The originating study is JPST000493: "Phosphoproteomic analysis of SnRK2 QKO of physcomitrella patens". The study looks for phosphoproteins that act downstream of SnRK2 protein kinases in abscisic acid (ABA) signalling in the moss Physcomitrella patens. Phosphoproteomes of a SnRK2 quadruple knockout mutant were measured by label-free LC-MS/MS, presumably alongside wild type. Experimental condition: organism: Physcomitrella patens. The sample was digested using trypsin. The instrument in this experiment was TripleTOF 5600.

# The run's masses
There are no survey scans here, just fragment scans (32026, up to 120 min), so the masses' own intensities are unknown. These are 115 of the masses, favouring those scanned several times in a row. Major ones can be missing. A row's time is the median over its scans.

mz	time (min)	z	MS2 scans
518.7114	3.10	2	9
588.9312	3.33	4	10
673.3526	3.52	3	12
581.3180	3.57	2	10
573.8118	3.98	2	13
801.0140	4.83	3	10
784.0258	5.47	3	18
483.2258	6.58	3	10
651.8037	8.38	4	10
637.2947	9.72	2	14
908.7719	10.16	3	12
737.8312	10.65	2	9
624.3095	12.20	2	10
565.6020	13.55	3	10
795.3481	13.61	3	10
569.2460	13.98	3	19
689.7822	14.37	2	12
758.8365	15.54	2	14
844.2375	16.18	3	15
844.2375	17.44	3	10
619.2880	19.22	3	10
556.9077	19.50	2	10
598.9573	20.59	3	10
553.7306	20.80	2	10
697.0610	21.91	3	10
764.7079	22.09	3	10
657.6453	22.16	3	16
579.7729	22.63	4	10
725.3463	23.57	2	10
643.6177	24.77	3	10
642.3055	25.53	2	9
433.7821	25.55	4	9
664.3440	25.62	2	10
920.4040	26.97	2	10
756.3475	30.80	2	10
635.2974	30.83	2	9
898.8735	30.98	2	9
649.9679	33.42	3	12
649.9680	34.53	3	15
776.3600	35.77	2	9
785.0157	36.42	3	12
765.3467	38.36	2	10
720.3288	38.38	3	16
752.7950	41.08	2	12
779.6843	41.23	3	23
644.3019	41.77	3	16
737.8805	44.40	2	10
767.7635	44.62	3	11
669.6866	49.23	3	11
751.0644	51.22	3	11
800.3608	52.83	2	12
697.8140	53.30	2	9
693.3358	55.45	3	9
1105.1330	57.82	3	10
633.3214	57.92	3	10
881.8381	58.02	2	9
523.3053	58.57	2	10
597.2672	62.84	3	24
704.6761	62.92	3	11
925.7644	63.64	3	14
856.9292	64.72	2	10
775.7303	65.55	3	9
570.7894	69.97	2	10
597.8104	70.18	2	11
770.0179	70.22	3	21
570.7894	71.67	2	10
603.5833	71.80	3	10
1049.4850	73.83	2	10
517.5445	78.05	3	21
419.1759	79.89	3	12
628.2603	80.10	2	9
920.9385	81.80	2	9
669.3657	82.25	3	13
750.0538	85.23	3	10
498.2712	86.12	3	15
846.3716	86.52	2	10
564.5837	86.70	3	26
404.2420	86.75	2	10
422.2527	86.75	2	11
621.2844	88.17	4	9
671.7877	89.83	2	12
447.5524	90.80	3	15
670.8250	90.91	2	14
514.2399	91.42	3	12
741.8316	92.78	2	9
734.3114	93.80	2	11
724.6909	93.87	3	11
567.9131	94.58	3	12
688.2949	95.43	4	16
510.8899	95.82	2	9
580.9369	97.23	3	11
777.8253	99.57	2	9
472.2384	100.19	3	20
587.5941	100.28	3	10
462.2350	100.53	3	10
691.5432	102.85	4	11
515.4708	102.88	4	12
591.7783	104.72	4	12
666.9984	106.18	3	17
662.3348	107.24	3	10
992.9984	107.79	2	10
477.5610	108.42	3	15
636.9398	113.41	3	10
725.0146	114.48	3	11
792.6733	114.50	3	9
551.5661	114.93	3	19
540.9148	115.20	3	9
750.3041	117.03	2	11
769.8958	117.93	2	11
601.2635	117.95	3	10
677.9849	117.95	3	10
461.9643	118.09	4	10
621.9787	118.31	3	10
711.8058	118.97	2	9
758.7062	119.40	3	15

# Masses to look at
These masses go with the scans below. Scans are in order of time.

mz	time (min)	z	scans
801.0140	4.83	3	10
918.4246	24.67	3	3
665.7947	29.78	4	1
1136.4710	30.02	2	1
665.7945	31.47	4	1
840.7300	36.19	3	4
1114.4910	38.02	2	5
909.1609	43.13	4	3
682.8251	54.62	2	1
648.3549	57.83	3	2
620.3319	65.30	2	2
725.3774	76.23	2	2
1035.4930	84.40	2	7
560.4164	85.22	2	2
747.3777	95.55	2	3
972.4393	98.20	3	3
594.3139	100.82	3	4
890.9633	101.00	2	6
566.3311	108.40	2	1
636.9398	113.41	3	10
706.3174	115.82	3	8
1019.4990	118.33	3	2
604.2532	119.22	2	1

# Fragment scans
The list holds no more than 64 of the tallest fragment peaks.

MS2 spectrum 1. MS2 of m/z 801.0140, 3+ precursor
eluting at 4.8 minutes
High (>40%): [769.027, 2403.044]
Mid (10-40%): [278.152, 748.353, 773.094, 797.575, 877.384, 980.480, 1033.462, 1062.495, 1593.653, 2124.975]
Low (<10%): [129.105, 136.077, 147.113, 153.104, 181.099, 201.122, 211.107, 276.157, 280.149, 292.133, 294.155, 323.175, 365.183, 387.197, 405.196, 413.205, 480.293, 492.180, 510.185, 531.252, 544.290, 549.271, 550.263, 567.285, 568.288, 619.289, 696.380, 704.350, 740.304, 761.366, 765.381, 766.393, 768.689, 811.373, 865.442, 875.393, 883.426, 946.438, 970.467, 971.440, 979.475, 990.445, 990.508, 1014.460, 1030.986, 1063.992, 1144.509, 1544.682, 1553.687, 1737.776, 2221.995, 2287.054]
Labelled peaks: 147.113: y1 +K, 544.290: y4 +HLM[+15.9949], 875.393: y7 +DSE, 946.438: y8 +A, 1033.462: y9 +S, 480.293: y4-CH4SO, 1144.509: y10-NH3, 181.099: b2-H3PO4, 278.152: b3-H3PO4, 365.183: b4-H3PO4, 567.285: b6-H3PO4, 765.381: b8-H3PO4, 979.475: b10-H3PO4, 136.077: Imm-Y
Assignment: T[+79.9663]PPSTTPTVDYQSADSEHLM[+15.9949]K (confidence 0.90)

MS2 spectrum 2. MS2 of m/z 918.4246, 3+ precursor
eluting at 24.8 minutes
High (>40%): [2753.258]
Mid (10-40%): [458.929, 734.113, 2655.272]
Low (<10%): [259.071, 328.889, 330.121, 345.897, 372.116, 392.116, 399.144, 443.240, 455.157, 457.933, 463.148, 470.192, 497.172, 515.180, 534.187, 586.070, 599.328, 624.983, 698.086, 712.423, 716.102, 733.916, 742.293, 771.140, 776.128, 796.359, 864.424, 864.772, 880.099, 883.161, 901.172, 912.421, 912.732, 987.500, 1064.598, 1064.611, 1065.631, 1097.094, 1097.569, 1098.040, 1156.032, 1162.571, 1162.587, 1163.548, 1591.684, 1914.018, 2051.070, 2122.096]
Labelled peaks: 443.240: y5, 599.328: y6 +R, 712.423: y7 +L, 1162.571: y11, 392.116: b3 +[+42.0106]-SM[+15.9949]D, 463.148: b4 +A, 534.187: b5 +A, 742.293: b7 +AH, 1591.684: b16, 796.359: b16 2+, 1156.032: b22 2+, 1064.598: y11-H3PO4, 733.916: y15-H3PO4 2+, 1914.018: y20-H3PO4, 2051.070: y21-H3PO4, 2122.096: y22-H3PO4, 259.071: b2-H2O, 470.192: b5-CH4SO, 912.421: precursor-H2O 3+, 912.732: precursor-NH3 3+, 2753.258: precursor
Assignment: [+42.0106]-SM[+15.9949]DAAAHTASSTSTLTPS[+79.9663]VSLRPGGGR (confidence 0.50); alternatively [+42.0106]-SM[+15.9949]DAAAHTASSTSTLTPSVS[+79.9663]LRPGGGR (confidence 0.40)
Too few site-determining ions to place the modification firmly.

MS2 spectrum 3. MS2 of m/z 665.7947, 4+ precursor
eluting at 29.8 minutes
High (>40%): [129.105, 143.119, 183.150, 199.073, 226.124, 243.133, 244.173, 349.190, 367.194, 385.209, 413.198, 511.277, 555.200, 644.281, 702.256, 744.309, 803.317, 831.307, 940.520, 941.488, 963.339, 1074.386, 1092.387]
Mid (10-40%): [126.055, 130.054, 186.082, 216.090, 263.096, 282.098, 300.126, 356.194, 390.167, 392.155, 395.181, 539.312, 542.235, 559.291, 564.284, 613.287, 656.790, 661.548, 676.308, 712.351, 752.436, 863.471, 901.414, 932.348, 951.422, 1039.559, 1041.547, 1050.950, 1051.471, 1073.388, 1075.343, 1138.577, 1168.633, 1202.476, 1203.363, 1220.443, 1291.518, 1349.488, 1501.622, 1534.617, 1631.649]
Labelled peaks: 831.307: y4, 932.348: y5 +T, 1092.387: y6 +C[+57.0215], 1220.443: y7 +Q, 1349.488: y8 +E, 644.281: y14 3+, 1050.950: y16 2+ +AV, 564.284: b11 2+, 129.105: y1-H2O, 1074.386: y6-H2O, 1075.343: y6-NH3, 702.256: y9-NH3 2+, 199.073: b2-H2O, 613.287: b6-H2O, 712.351: b7-H2O, 661.548: precursor-NH3 4+
Assignment: ESTLEAVGDKPLAEQC[+57.0215]TFC[+305.0682]EK (confidence 0.40)

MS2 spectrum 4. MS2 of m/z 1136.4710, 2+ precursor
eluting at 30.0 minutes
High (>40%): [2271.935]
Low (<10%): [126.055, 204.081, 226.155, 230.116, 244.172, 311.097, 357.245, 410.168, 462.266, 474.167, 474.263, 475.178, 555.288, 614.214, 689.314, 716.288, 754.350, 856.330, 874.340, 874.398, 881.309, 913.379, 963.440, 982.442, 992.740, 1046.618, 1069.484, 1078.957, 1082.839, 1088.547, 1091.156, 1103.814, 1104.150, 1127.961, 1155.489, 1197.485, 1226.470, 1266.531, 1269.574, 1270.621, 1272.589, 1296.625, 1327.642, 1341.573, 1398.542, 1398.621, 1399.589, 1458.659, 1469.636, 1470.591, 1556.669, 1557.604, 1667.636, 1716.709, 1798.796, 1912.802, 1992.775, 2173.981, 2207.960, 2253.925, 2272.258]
Labelled peaks: 244.172: y2 +PK, 754.350: y6, 1155.489: y10, 1341.573: y12 +GE, 1398.621: y13 +G, 1469.636: y14 +A, 1556.669: y15 +S, 1798.796: y17 +LE, 474.167: b3 +M[+15.9949]YY, 226.155: y2-H2O, 1266.531: y11-H2O, 1458.659: y15-H3PO4, 913.379: b8-H2O, 1399.589: b13-H2O, 1667.636: b15-H2O, 1716.709: b16-H3PO4, 1127.961: precursor-NH3 2+
Assignment: M[+15.9949]YYLESAGGEGDQTS[+79.9663]ETIPK (confidence 0.55); alternatively M[+15.9949]YYLESAGGEGDQTSET[+79.9663]IPK (confidence 0.35)
Too few site-determining ions to place the modification firmly.

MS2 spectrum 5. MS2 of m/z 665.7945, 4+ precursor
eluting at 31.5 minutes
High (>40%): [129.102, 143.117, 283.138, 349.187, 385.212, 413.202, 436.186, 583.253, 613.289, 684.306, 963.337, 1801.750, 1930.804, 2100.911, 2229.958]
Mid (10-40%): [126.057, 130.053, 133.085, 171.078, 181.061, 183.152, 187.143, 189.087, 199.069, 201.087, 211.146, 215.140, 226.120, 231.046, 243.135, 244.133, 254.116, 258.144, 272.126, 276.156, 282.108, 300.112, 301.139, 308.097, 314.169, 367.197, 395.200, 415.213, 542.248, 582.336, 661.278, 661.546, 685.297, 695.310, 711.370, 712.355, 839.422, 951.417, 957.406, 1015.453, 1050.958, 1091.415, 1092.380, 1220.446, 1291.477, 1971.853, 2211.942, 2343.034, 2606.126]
Labelled peaks: 276.156: y2 +EK, 436.186: y3 +C[+57.0215], 583.253: y4 +F, 684.306: y5 +T, 1092.380: y6 +C[+305.0682], 1220.446: y7 +Q, 1930.804: y14, 1015.453: y15 2+ +V, 2100.911: y16 +A, 1050.958: y16 2+, 2229.958: y17 +E, 2343.034: y18 +L, 129.102: y1-H2O, 258.144: y2-H2O, 957.406: y14-NH3 2+, 2211.942: y17-H2O, 199.069: b2-H2O, 413.202: b4-H2O, 542.248: b5-H2O, 613.289: b6-H2O, 712.355: b7-H2O, 189.087: a2, 661.546: precursor-NH3 4+, 183.152: int. PL-CO, 201.087: int. EA, 211.146: int. PL, 215.140: int. TL, 243.135: int. LE, 272.126: int. VGD
Assignment: ESTLEAVGDKPLAEQC[+305.0682]TFC[+57.0215]EK (confidence 0.90)

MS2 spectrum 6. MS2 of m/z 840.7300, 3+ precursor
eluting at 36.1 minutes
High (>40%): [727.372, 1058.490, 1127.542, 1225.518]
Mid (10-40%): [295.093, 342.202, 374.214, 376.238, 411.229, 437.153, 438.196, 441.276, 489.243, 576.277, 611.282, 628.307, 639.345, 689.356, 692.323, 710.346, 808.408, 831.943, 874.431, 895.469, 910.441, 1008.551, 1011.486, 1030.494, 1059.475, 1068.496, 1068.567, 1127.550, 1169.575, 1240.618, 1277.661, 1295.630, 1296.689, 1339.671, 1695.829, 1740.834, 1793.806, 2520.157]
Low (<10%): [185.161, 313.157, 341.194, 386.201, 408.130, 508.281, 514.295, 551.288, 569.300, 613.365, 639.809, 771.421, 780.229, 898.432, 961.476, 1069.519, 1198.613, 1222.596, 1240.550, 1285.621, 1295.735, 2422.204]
Labelled peaks: 374.214: y3 +AQR, 489.243: y4 +D, 576.277: y5 +S, 689.356: y6 +L, 874.431: y8 +GQ, 961.476: y9 +S, 1225.518: y11 +PS[+79.9663], 1793.806: y17, 386.201: b4, 628.307: b6 +NQ, 727.372: b7 +V, 895.469: b9 +PA, 1008.551: b10 +L, 1030.494: y10-H3PO4, 1127.542: y11-H3PO4, 1285.621: y13-H3PO4, 1695.829: y17-H3PO4, 1059.475: y20-NH3 2+, 611.282: b6-NH3, 710.346: b7-NH3, 1277.661: b13-H2O, 2520.157: precursor
Assignment: TANVNQVPALESAPS[+79.9663]SGQLSDAQR (confidence 0.80); alternatively TANVNQVPALESAPSS[+79.9663]GQLSDAQR (confidence 0.15)
Too few site-determining ions to place the modification firmly.

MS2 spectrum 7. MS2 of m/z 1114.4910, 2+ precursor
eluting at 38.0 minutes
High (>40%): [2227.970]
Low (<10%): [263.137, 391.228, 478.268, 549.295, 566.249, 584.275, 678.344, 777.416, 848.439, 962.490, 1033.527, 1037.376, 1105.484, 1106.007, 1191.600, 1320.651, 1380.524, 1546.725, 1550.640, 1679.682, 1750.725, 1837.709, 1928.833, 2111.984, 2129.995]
Labelled peaks: 263.137: y2 +PF, 391.228: y3 +K, 478.268: y4 +S, 549.295: y5 +A, 678.344: y6 +E, 777.416: y7 +V, 848.439: y8 +A, 962.490: y9 +N, 1033.527: y10 +A, 1191.600: y12 +GT, 1320.651: y13 +E, 1546.725: y15 +PE, 1928.833: y18 +TNS[+79.9663], 1037.376: b9, 1380.524: b13, 1550.640: b15 +AV, 1679.682: b16 +E, 1750.725: b17 +A, 584.275: b6-H3PO4, 1105.484: precursor-H2O 2+, 2227.970: precursor
Assignment: EAVTNS[+79.9663]PEEGTANAVEASKPF (confidence 0.90); alternatively EAVT[+79.9663]NSPEEGTANAVEASKPF (confidence 0.10)
Too few site-determining ions to place the modification firmly.

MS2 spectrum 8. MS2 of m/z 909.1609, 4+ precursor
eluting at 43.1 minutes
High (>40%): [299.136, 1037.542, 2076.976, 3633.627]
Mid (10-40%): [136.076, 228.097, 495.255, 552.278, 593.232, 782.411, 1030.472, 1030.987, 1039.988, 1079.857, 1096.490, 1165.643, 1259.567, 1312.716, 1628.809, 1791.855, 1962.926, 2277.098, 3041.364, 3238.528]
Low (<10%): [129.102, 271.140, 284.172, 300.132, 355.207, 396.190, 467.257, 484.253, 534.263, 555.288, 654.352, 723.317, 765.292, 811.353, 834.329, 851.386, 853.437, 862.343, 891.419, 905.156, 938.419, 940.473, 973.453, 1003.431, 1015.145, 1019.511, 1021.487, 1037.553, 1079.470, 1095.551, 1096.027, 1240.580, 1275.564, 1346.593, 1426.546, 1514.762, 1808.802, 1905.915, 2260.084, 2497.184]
Labelled peaks: 284.172: y2 +HK, 355.207: y3 +A, 484.253: y4 +E, 555.288: y5 +A, 654.352: y6 +V, 782.411: y8 +GA, 853.437: y9 +A, 940.473: y10 +S, 1037.542: y11 +P, 1165.643: y12 +K, 1312.716: y13 +F, 1514.762: y15 +SD, 1628.809: y16 +N, 1791.855: y17 +Y, 1905.915: y18 +N, 1962.926: y19 +G, 2076.976: y20 +N, 1095.551: y21 2+ +L, 2277.098: y22 +S, 2497.184: y24 +GY, 3041.364: y30, 1079.857: y32 3+ +PV, 593.232: b6, 862.343: b9 +GPD, 129.102: y1-H2O, 1019.511: y11-H2O, 973.453: y19-NH3 2+, 1030.472: y20-NH3 2+, 2260.084: y22-NH3, 1240.580: y24-NH3 2+, 228.097: b3-H3PO4, 299.136: b4-H3PO4, 396.190: b5-H3PO4, 495.255: b6-H3PO4, 552.278: b7-H3PO4, 851.386: b10-H3PO4, 938.419: b11-H3PO4, 1096.490: b13-H3PO4, 1259.567: b14-H3PO4, 1346.593: b15-H3PO4, 1426.546: b15-H2O, 3633.627: precursor, 136.076: Imm-Y
Assignment: TGS[+79.9663]APVGPDSSTGYSLNGNYNSDFKPSAGAVAEAHK (confidence 0.80); alternatively T[+79.9663]GSAPVGPDSSTGYSLNGNYNSDFKPSAGAVAEAHK (confidence 0.20)
Too few site-determining ions to place the modification firmly.

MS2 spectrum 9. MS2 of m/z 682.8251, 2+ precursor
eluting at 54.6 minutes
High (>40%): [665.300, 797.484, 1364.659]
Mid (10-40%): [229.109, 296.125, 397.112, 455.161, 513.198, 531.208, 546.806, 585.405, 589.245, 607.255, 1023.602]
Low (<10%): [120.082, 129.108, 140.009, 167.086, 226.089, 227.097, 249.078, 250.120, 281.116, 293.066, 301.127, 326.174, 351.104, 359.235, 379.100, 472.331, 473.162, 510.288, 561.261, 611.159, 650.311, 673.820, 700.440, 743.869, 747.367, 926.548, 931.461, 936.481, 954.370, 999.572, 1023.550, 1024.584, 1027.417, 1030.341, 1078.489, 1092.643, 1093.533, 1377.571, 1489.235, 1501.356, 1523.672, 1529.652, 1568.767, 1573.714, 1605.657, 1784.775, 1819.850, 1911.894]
Labelled peaks: 359.235: y3 +ALR, 472.331: y4 +I, 585.405: y5 +L, 700.440: y6 +D, 797.484: y7 +P, 926.548: y8 +E, 1023.602: y9 +P, 546.806: y10-H3PO4 2+, 673.820: precursor-H2O 2+, 1364.659: precursor, 326.174: int. PDL
Assignment: SSS[+79.9663]PEPDLIALR (confidence 0.90)

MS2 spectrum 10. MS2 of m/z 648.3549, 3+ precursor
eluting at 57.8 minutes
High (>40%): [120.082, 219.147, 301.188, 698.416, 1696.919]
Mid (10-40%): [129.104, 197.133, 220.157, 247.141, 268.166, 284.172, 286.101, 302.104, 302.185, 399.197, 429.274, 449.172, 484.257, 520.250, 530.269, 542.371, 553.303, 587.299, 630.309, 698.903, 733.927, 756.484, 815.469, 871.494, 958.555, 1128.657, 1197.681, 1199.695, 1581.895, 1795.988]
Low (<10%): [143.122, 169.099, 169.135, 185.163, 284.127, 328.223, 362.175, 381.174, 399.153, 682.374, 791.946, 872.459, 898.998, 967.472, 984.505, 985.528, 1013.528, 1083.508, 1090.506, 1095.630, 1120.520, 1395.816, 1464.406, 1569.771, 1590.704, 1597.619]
Labelled peaks: 301.188: y3 +PGK, 429.274: y4 +K, 542.371: y5 +I, 328.223: y6 2+ +I, 756.484: y7 +T, 958.555: y9 +DS, 1128.657: y11 +GL, 1199.695: y12 +A, 1395.816: y14 +PV, 698.416: y14 2+, 733.927: y15 2+ +A, 1581.895: y16 +D, 1696.919: y17 +D, 1795.988: y18 +V, 247.141: b2 +FV, 362.175: b3 +D, 967.472: b10-H2O, 219.147: a2, 268.166: int. APV, 399.153: int. DDAP, 120.082: Imm-F
Assignment: FVDDAPVAGLDSTIIKPGK (confidence 0.99)

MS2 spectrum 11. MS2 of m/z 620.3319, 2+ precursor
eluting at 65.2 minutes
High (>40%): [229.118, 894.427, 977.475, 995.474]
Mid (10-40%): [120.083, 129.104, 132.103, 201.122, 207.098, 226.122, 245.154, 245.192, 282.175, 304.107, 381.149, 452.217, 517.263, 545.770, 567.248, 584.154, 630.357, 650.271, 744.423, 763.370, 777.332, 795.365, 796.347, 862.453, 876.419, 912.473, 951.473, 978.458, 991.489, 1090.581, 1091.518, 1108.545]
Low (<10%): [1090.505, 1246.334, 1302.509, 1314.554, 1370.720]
Labelled peaks: 132.103: y1 +L, 912.473: y9, 229.118: b2 +DL, 795.365: b8, 894.427: b9 +V, 995.474: b10 +T, 1108.545: b11 +I, 876.419: b9-H2O, 977.475: b10-H2O, 545.770: b11-H2O 2+, 201.122: a2, 381.149: int. DAGH
Assignment: DLVDAGHSVTIL (confidence 0.99)

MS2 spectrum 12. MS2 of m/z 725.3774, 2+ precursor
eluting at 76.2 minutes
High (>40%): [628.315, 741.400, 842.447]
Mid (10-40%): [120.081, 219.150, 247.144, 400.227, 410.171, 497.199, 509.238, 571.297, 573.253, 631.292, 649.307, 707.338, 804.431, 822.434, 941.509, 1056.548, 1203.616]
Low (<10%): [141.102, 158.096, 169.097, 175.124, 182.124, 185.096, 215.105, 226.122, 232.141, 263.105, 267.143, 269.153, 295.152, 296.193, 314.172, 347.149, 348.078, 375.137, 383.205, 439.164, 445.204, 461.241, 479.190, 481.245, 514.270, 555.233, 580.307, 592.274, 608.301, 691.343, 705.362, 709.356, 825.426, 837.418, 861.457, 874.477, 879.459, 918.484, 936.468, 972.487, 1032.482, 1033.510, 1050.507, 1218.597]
Labelled peaks: 232.141: y2 +GR, 400.227: y4 +PA, 514.270: y5 +N, 571.297: y6 +G, 628.315: y7 +G, 741.400: y8 +I, 842.447: y9 +T, 941.509: y10 +V, 1056.548: y11 +D, 1203.616: y12 +F, 247.144: b2 +VF, 509.238: b4 +FD, 608.301: b5 +V, 709.356: b6 +T, 822.434: b7 +I, 879.459: b8 +G, 936.468: b9 +G, 1050.507: b10 +N, 1218.597: b12 +PA, 383.205: y4-NH3, 825.426: y9-NH3, 691.343: b6-H2O, 804.431: b7-H2O, 861.457: b8-H2O, 918.484: b9-H2O, 1033.510: b10-NH3, 219.150: a2, 481.245: a4, 580.307: a5, 141.102: int. PA-CO, 169.097: int. PA, 410.171: int. FFD, 120.081: Imm-F
Assignment: VFFDVTIGGNPAGR (confidence 0.99)

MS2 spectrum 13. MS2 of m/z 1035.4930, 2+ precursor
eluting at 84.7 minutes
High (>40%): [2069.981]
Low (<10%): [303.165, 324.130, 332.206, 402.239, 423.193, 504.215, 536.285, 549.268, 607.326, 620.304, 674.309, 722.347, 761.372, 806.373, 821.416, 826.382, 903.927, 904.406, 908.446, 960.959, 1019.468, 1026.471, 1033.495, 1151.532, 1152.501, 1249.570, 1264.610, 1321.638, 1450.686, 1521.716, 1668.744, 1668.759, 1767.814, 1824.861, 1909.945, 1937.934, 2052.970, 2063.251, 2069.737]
Labelled peaks: none
Assignment: no peptide assigned

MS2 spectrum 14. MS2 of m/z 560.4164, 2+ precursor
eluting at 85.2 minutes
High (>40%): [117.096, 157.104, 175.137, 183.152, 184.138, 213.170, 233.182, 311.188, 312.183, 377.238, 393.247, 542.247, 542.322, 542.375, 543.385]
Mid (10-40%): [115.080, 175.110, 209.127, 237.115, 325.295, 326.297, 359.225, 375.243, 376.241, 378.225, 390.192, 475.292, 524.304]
Labelled peaks: none
Assignment: unidentified

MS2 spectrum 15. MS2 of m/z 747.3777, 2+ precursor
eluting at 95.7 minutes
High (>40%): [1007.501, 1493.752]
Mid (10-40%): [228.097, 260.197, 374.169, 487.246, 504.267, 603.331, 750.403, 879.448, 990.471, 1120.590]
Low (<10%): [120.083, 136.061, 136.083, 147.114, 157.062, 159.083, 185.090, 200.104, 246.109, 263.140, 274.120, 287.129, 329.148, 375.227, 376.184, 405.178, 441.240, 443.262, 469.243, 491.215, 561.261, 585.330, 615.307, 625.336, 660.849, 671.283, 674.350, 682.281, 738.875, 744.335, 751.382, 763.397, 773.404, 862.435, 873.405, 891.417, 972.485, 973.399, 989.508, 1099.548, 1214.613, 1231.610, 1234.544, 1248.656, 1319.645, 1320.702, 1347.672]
Labelled peaks: 147.114: y1 +K, 260.197: y2 +L, 375.227: y3 +D, 504.267: y4 +E, 603.331: y5 +V, 750.403: y6 +F, 879.448: y7 +E, 1007.501: y8 +Q, 1120.590: y9 +I, 1248.656: y10 +Q, 246.109: b3 +SSA, 374.169: b4 +Q, 487.246: b5 +I, 615.307: b6 +Q, 891.417: b8 +EF, 990.471: b9 +V, 1234.544: b11 +ED, 585.330: y5-H2O, 862.435: y7-NH3, 989.508: y8-H2O, 1231.610: y10-NH3, 157.062: b2-H2O, 228.097: b3-H2O, 469.243: b5-H2O, 873.405: b8-H2O, 972.485: b9-H2O, 738.875: precursor-NH3 2+, 1493.752: precursor, 200.104: int. AQ, 405.178: int. QEF, 491.215: int. FVED, 120.083: Imm-F
Assignment: SSAQIQEFVEDLK (confidence 0.99)

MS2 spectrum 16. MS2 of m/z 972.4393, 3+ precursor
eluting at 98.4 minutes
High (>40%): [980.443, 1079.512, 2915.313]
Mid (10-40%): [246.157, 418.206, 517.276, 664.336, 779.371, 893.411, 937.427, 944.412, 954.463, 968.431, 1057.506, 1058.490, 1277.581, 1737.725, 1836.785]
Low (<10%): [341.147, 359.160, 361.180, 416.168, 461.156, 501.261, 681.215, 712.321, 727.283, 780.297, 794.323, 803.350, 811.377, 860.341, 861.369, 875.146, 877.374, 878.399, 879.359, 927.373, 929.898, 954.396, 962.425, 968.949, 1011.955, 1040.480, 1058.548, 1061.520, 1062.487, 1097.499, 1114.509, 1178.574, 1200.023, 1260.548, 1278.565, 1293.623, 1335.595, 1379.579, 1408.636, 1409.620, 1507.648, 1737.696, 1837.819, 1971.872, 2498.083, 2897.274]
Labelled peaks: 246.157: y2 +AR, 361.180: y3 +D, 418.206: y4 +G, 517.276: y5 +V, 664.336: y6 +F, 779.371: y7 +D, 893.411: y8 +N, 980.443: y9 +S, 1079.512: y10 +V, 1178.574: y11 +V, 1293.623: y12 +D, 1408.636: y13 +D, 929.898: y17 2+, 1971.872: y18 +L, 359.160: b4, 944.412: b10, 1057.506: b11 +L, 1114.509: b12 +G, 1277.581: b13 +Y, 1507.648: b15 +TE, 1737.725: b17 +DD, 1836.785: b18 +V, 2498.083: b24, 962.425: y9-H2O, 1061.520: y10-H2O, 1062.487: y10-NH3, 341.147: b4-H2O, 927.373: b10-NH3, 1040.480: b11-NH3, 1097.499: b12-NH3, 1260.548: b13-NH3, 2915.313: precursor
Assignment: AASEGPM[+15.9949]NGILGYTEDDVVSNDFVGDAR (confidence 0.99)

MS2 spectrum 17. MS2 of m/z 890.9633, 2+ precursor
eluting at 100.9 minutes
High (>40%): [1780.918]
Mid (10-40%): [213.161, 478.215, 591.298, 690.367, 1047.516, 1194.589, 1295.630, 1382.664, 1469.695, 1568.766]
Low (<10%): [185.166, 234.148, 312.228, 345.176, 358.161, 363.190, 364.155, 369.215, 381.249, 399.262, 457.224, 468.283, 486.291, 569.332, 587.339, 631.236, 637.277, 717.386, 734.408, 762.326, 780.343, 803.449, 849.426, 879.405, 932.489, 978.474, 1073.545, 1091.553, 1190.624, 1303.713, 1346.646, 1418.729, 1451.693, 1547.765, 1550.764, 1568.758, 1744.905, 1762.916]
Labelled peaks: 234.148: y2 +SK, 363.190: y3 +E, 478.215: y4 +D, 591.298: y5 +L, 690.367: y6 +V, 803.449: y7 +I, 932.489: y8 +E, 1047.516: y9 +D, 1194.589: y10 +F, 1295.630: y11 +T, 1382.664: y12 +S, 1469.695: y13 +S, 1568.766: y14 +V, 213.161: b2 +IV, 312.228: b3 +V, 399.262: b4 +S, 486.291: b5 +S, 587.339: b6 +T, 734.408: b7 +F, 849.426: b8 +D, 978.474: b9 +E, 1091.553: b10 +I, 1190.624: b11 +V, 1303.713: b12 +L, 1418.729: b13 +D, 1547.765: b14 +E, 345.176: y3-H2O, 1451.693: y13-H2O, 1550.764: y14-H2O, 381.249: b4-H2O, 468.283: b5-H2O, 569.332: b6-H2O, 1073.545: b10-H2O, 185.166: a2, 1780.918: precursor, 358.161: int. DEI
Assignment: IVVSSTFDEIVLDESK (confidence 0.99)

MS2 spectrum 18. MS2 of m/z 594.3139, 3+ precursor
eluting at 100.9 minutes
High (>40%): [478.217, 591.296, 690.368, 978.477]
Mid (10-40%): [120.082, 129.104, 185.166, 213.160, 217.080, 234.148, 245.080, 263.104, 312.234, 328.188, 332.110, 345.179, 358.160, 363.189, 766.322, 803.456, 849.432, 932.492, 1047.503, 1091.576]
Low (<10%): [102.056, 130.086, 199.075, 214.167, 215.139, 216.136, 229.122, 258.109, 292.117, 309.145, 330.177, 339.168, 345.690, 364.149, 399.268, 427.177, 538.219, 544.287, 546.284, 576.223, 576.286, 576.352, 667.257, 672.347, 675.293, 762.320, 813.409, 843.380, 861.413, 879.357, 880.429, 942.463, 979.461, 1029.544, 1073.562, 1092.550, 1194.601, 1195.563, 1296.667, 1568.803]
Same neutral mass as scan 17, in a different charge state and at about the same time. The peaks in common include scan 17's y3, y4, y5, y6, y7, y8, y9 and y10.
Labelled peaks: 234.148: y2 +SK, 363.189: y3 +E, 478.217: y4 +D, 591.296: y5 +L, 690.368: y6 +V, 345.690: y6 2+, 803.456: y7 +I, 932.492: y8 +E, 1047.503: y9 +D, 1194.601: y10 +F, 1568.803: y14, 213.160: b2 +IV, 312.234: b3 +V, 399.268: b4 +S, 849.432: b8, 978.477: b9 +E, 1091.576: b10 +I, 129.104: y1-H2O, 130.086: y1-NH3, 216.136: y2-H2O, 345.179: y3-H2O, 672.347: y6-H2O, 1073.562: b10-H2O, 185.166: a2, 229.122: int. LD, 245.080: int. DE, 263.104: int. FD, 328.188: int. VLD, 332.110: int. DES, 358.160: int. DEI, 102.056: Imm-E, 120.082: Imm-F
Assignment: IVVSSTFDEIVLDESK (confidence 0.99)

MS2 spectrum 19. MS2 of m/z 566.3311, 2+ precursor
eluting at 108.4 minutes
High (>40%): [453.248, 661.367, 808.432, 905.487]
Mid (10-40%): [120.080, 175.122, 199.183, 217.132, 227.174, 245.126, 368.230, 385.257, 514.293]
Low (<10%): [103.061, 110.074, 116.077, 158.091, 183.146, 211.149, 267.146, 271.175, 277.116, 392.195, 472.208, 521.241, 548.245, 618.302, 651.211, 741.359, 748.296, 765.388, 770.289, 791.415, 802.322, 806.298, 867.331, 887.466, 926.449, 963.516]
Labelled peaks: 175.122: y1 +R, 385.257: y3 +PI, 514.293: y4 +E, 661.367: y5 +F, 808.432: y6 +F, 905.487: y7 +P, 453.248: y7 2+, 227.174: b2 +LI, 158.091: y1-NH3, 271.175: y2-NH3, 368.230: y3-NH3, 791.415: y6-NH3, 887.466: y7-H2O, 199.183: a2, 217.132: int. PF-CO, 245.126: int. PF, 277.116: int. FE, 392.195: int. PFF, 521.241: int. PFFE, 120.080: Imm-F
Assignment: LIPFFEPIR (confidence 0.99)

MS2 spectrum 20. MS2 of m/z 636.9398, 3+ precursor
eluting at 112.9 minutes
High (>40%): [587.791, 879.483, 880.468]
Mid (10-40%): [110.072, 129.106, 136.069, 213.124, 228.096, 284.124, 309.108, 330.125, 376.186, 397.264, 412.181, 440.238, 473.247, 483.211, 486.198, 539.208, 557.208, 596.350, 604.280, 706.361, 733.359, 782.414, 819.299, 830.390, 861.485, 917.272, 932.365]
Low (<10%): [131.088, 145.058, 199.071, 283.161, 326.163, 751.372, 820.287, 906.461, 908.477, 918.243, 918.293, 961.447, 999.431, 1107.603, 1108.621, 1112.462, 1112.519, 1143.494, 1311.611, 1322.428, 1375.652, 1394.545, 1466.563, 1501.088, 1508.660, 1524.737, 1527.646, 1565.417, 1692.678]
Labelled peaks: 596.350: y5, 782.414: y7 +AD, 879.483: y8 +P, 440.238: y8 2+, 917.272: b8, 228.096: b3-H3PO4, 819.299: b8-H3PO4, 932.365: b9-H3PO4, 1527.646: b15-H3PO4, 604.280: precursor-H3PO4 3+, 284.124: int. PAD, 412.181: int. PADQ, 110.072: Imm-H
Assignment: TGS[+79.9663]EEAM[+15.9949]DIPADQALHK (confidence 0.50); alternatively T[+79.9663]GSEEAM[+15.9949]DIPADQALHK (confidence 0.40)
Too few site-determining ions to place the modification firmly.

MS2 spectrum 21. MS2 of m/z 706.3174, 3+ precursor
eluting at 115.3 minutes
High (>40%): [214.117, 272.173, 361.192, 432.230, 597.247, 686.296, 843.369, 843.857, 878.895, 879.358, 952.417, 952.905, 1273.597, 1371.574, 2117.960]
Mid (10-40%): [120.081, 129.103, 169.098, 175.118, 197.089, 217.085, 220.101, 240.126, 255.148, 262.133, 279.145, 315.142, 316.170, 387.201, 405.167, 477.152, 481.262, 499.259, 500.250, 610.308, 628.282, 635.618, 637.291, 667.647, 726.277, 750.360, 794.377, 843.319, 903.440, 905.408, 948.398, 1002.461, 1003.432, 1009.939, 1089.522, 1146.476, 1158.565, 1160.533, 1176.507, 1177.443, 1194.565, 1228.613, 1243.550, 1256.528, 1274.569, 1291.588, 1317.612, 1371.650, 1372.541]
Labelled peaks: 175.118: y1 +R, 272.173: y2 +P, 597.247: y5 +ASS[+79.9663], 726.277: y6 +E, 1177.443: y10, 1371.574: y12 +PP, 686.296: y12 2+, 843.369: y15 2+ +GEK, 878.895: y16 2+ +A, 952.417: y17 2+ +F, 214.117: b2 +VN, 361.192: b3 +F, 432.230: b4 +A, 1228.613: b12, 255.148: y2-NH3, 499.259: y5-H3PO4, 905.408: y8-H3PO4, 1176.507: y11-H3PO4, 1256.528: y11-H2O, 1273.597: y12-H3PO4, 637.291: y12-H3PO4 2+, 794.377: y15-H3PO4 2+, 903.440: y17-H3PO4 2+, 197.089: b2-NH3, 120.081: Imm-F
Assignment: VNFAGEKPPSSNYEASS[+79.9663]PR (confidence 0.95); alternatively VNFAGEKPPSSNYEAS[+79.9663]SPR (confidence 0.05)
Too few site-determining ions to place the modification firmly.

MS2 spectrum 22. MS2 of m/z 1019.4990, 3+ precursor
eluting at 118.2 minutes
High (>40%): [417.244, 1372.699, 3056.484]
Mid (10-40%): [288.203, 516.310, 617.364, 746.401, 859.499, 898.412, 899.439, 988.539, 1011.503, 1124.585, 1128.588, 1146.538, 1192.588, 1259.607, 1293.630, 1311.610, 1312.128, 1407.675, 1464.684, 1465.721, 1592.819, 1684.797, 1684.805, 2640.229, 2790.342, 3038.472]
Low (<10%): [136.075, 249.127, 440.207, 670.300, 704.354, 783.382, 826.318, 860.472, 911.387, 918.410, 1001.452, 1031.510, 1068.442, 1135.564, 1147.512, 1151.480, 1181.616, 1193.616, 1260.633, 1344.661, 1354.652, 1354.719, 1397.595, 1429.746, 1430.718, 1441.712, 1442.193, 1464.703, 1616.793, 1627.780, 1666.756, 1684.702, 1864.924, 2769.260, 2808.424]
Labelled peaks: 288.203: y2 +IR, 417.244: y3 +E, 516.310: y4 +V, 617.364: y5 +T, 746.401: y6 +E, 859.499: y7 +I, 988.539: y8 +E, 1135.564: y9 +M[+15.9949], 1192.588: y10 +G, 1293.630: y11 +T, 1407.675: y12 +N, 704.354: y12 2+, 1464.703: y13 +G, 1627.780: y14 +Y, 1684.797: y15 +G, 899.439: y16 2+ +I, 249.127: b2 +FT, 918.410: b9, 1031.510: b10 +L, 1146.538: b11 +D, 1259.607: b12 +L, 1372.699: b13 +I, 1429.746: b14 +G, 1864.924: b18, 2640.229: b25, 2769.260: b26 +E, 1128.588: y10-CH4SO, 1666.756: y15-H2O, 2790.342: y26-H2O, 3056.484: precursor, 136.075: Imm-Y
Assignment: FTPPTGSTELDLIGYGNTGM[+15.9949]EIETVEIR (confidence 0.99)

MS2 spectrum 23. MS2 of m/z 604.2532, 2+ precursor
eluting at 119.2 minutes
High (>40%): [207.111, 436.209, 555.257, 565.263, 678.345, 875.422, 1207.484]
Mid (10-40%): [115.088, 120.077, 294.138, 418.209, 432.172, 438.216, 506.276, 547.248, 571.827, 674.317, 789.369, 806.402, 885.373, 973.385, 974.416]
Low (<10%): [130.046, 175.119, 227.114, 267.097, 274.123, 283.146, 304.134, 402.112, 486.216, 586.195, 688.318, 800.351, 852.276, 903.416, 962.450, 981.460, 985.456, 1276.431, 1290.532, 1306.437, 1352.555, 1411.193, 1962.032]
Labelled peaks: 175.119: y1 +R, 436.209: y4 +SSS, 565.263: y5 +E, 678.345: y6 +I, 806.402: y7 +Q, 973.385: y8 +S[+79.9663], 402.112: b3 +SFS[+79.9663], 418.209: y4-H2O, 547.248: y5-H2O, 274.123: y5-H2O 2+, 789.369: y7-NH3, 875.422: y8-H3PO4, 438.216: y8-H3PO4 2+, 304.134: b3-H3PO4, 674.317: b6-H3PO4, 207.111: a2, 555.257: precursor-H3PO4 2+
Assignment: SFS[+79.9663]QIESSSR (confidence 0.99)

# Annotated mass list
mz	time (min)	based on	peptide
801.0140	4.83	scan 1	T[+79.9663]PPSTTPTVDYQSADSEHLM[+15.9949]K
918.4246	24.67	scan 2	[+42.0106]-SM[+15.9949]DAAAHTASSTSTLTPS[+79.9663]VSLRPGGGR (site uncertain)
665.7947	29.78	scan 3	ESTLEAVGDKPLAEQC[+57.0215]TFC[+305.0682]EK (only a guess)
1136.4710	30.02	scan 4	M[+15.9949]YYLESAGGEGDQTS[+79.9663]ETIPK (site uncertain)
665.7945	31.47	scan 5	ESTLEAVGDKPLAEQC[+305.0682]TFC[+57.0215]EK
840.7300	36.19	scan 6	TANVNQVPALESAPS[+79.9663]SGQLSDAQR (site uncertain)
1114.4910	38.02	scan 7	EAVTNS[+79.9663]PEEGTANAVEASKPF (site uncertain)
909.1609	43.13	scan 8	TGS[+79.9663]APVGPDSSTGYSLNGNYNSDFKPSAGAVAEAHK (site uncertain)
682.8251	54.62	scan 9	SSS[+79.9663]PEPDLIALR
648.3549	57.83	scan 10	FVDDAPVAGLDSTIIKPGK
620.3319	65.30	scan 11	DLVDAGHSVTIL
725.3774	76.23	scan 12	VFFDVTIGGNPAGR
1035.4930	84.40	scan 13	unknown
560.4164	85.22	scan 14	unknown
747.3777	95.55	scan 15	SSAQIQEFVEDLK
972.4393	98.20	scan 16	AASEGPM[+15.9949]NGILGYTEDDVVSNDFVGDAR
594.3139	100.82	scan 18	IVVSSTFDEIVLDESK
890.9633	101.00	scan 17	IVVSSTFDEIVLDESK
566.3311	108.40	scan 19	LIPFFEPIR
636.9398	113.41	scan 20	TGS[+79.9663]EEAM[+15.9949]DIPADQALHK (site uncertain)
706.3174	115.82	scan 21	VNFAGEKPPSSNYEASS[+79.9663]PR (site uncertain)
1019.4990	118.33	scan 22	FTPPTGSTELDLIGYGNTGM[+15.9949]EIETVEIR
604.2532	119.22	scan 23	SFS[+79.9663]QIESSSR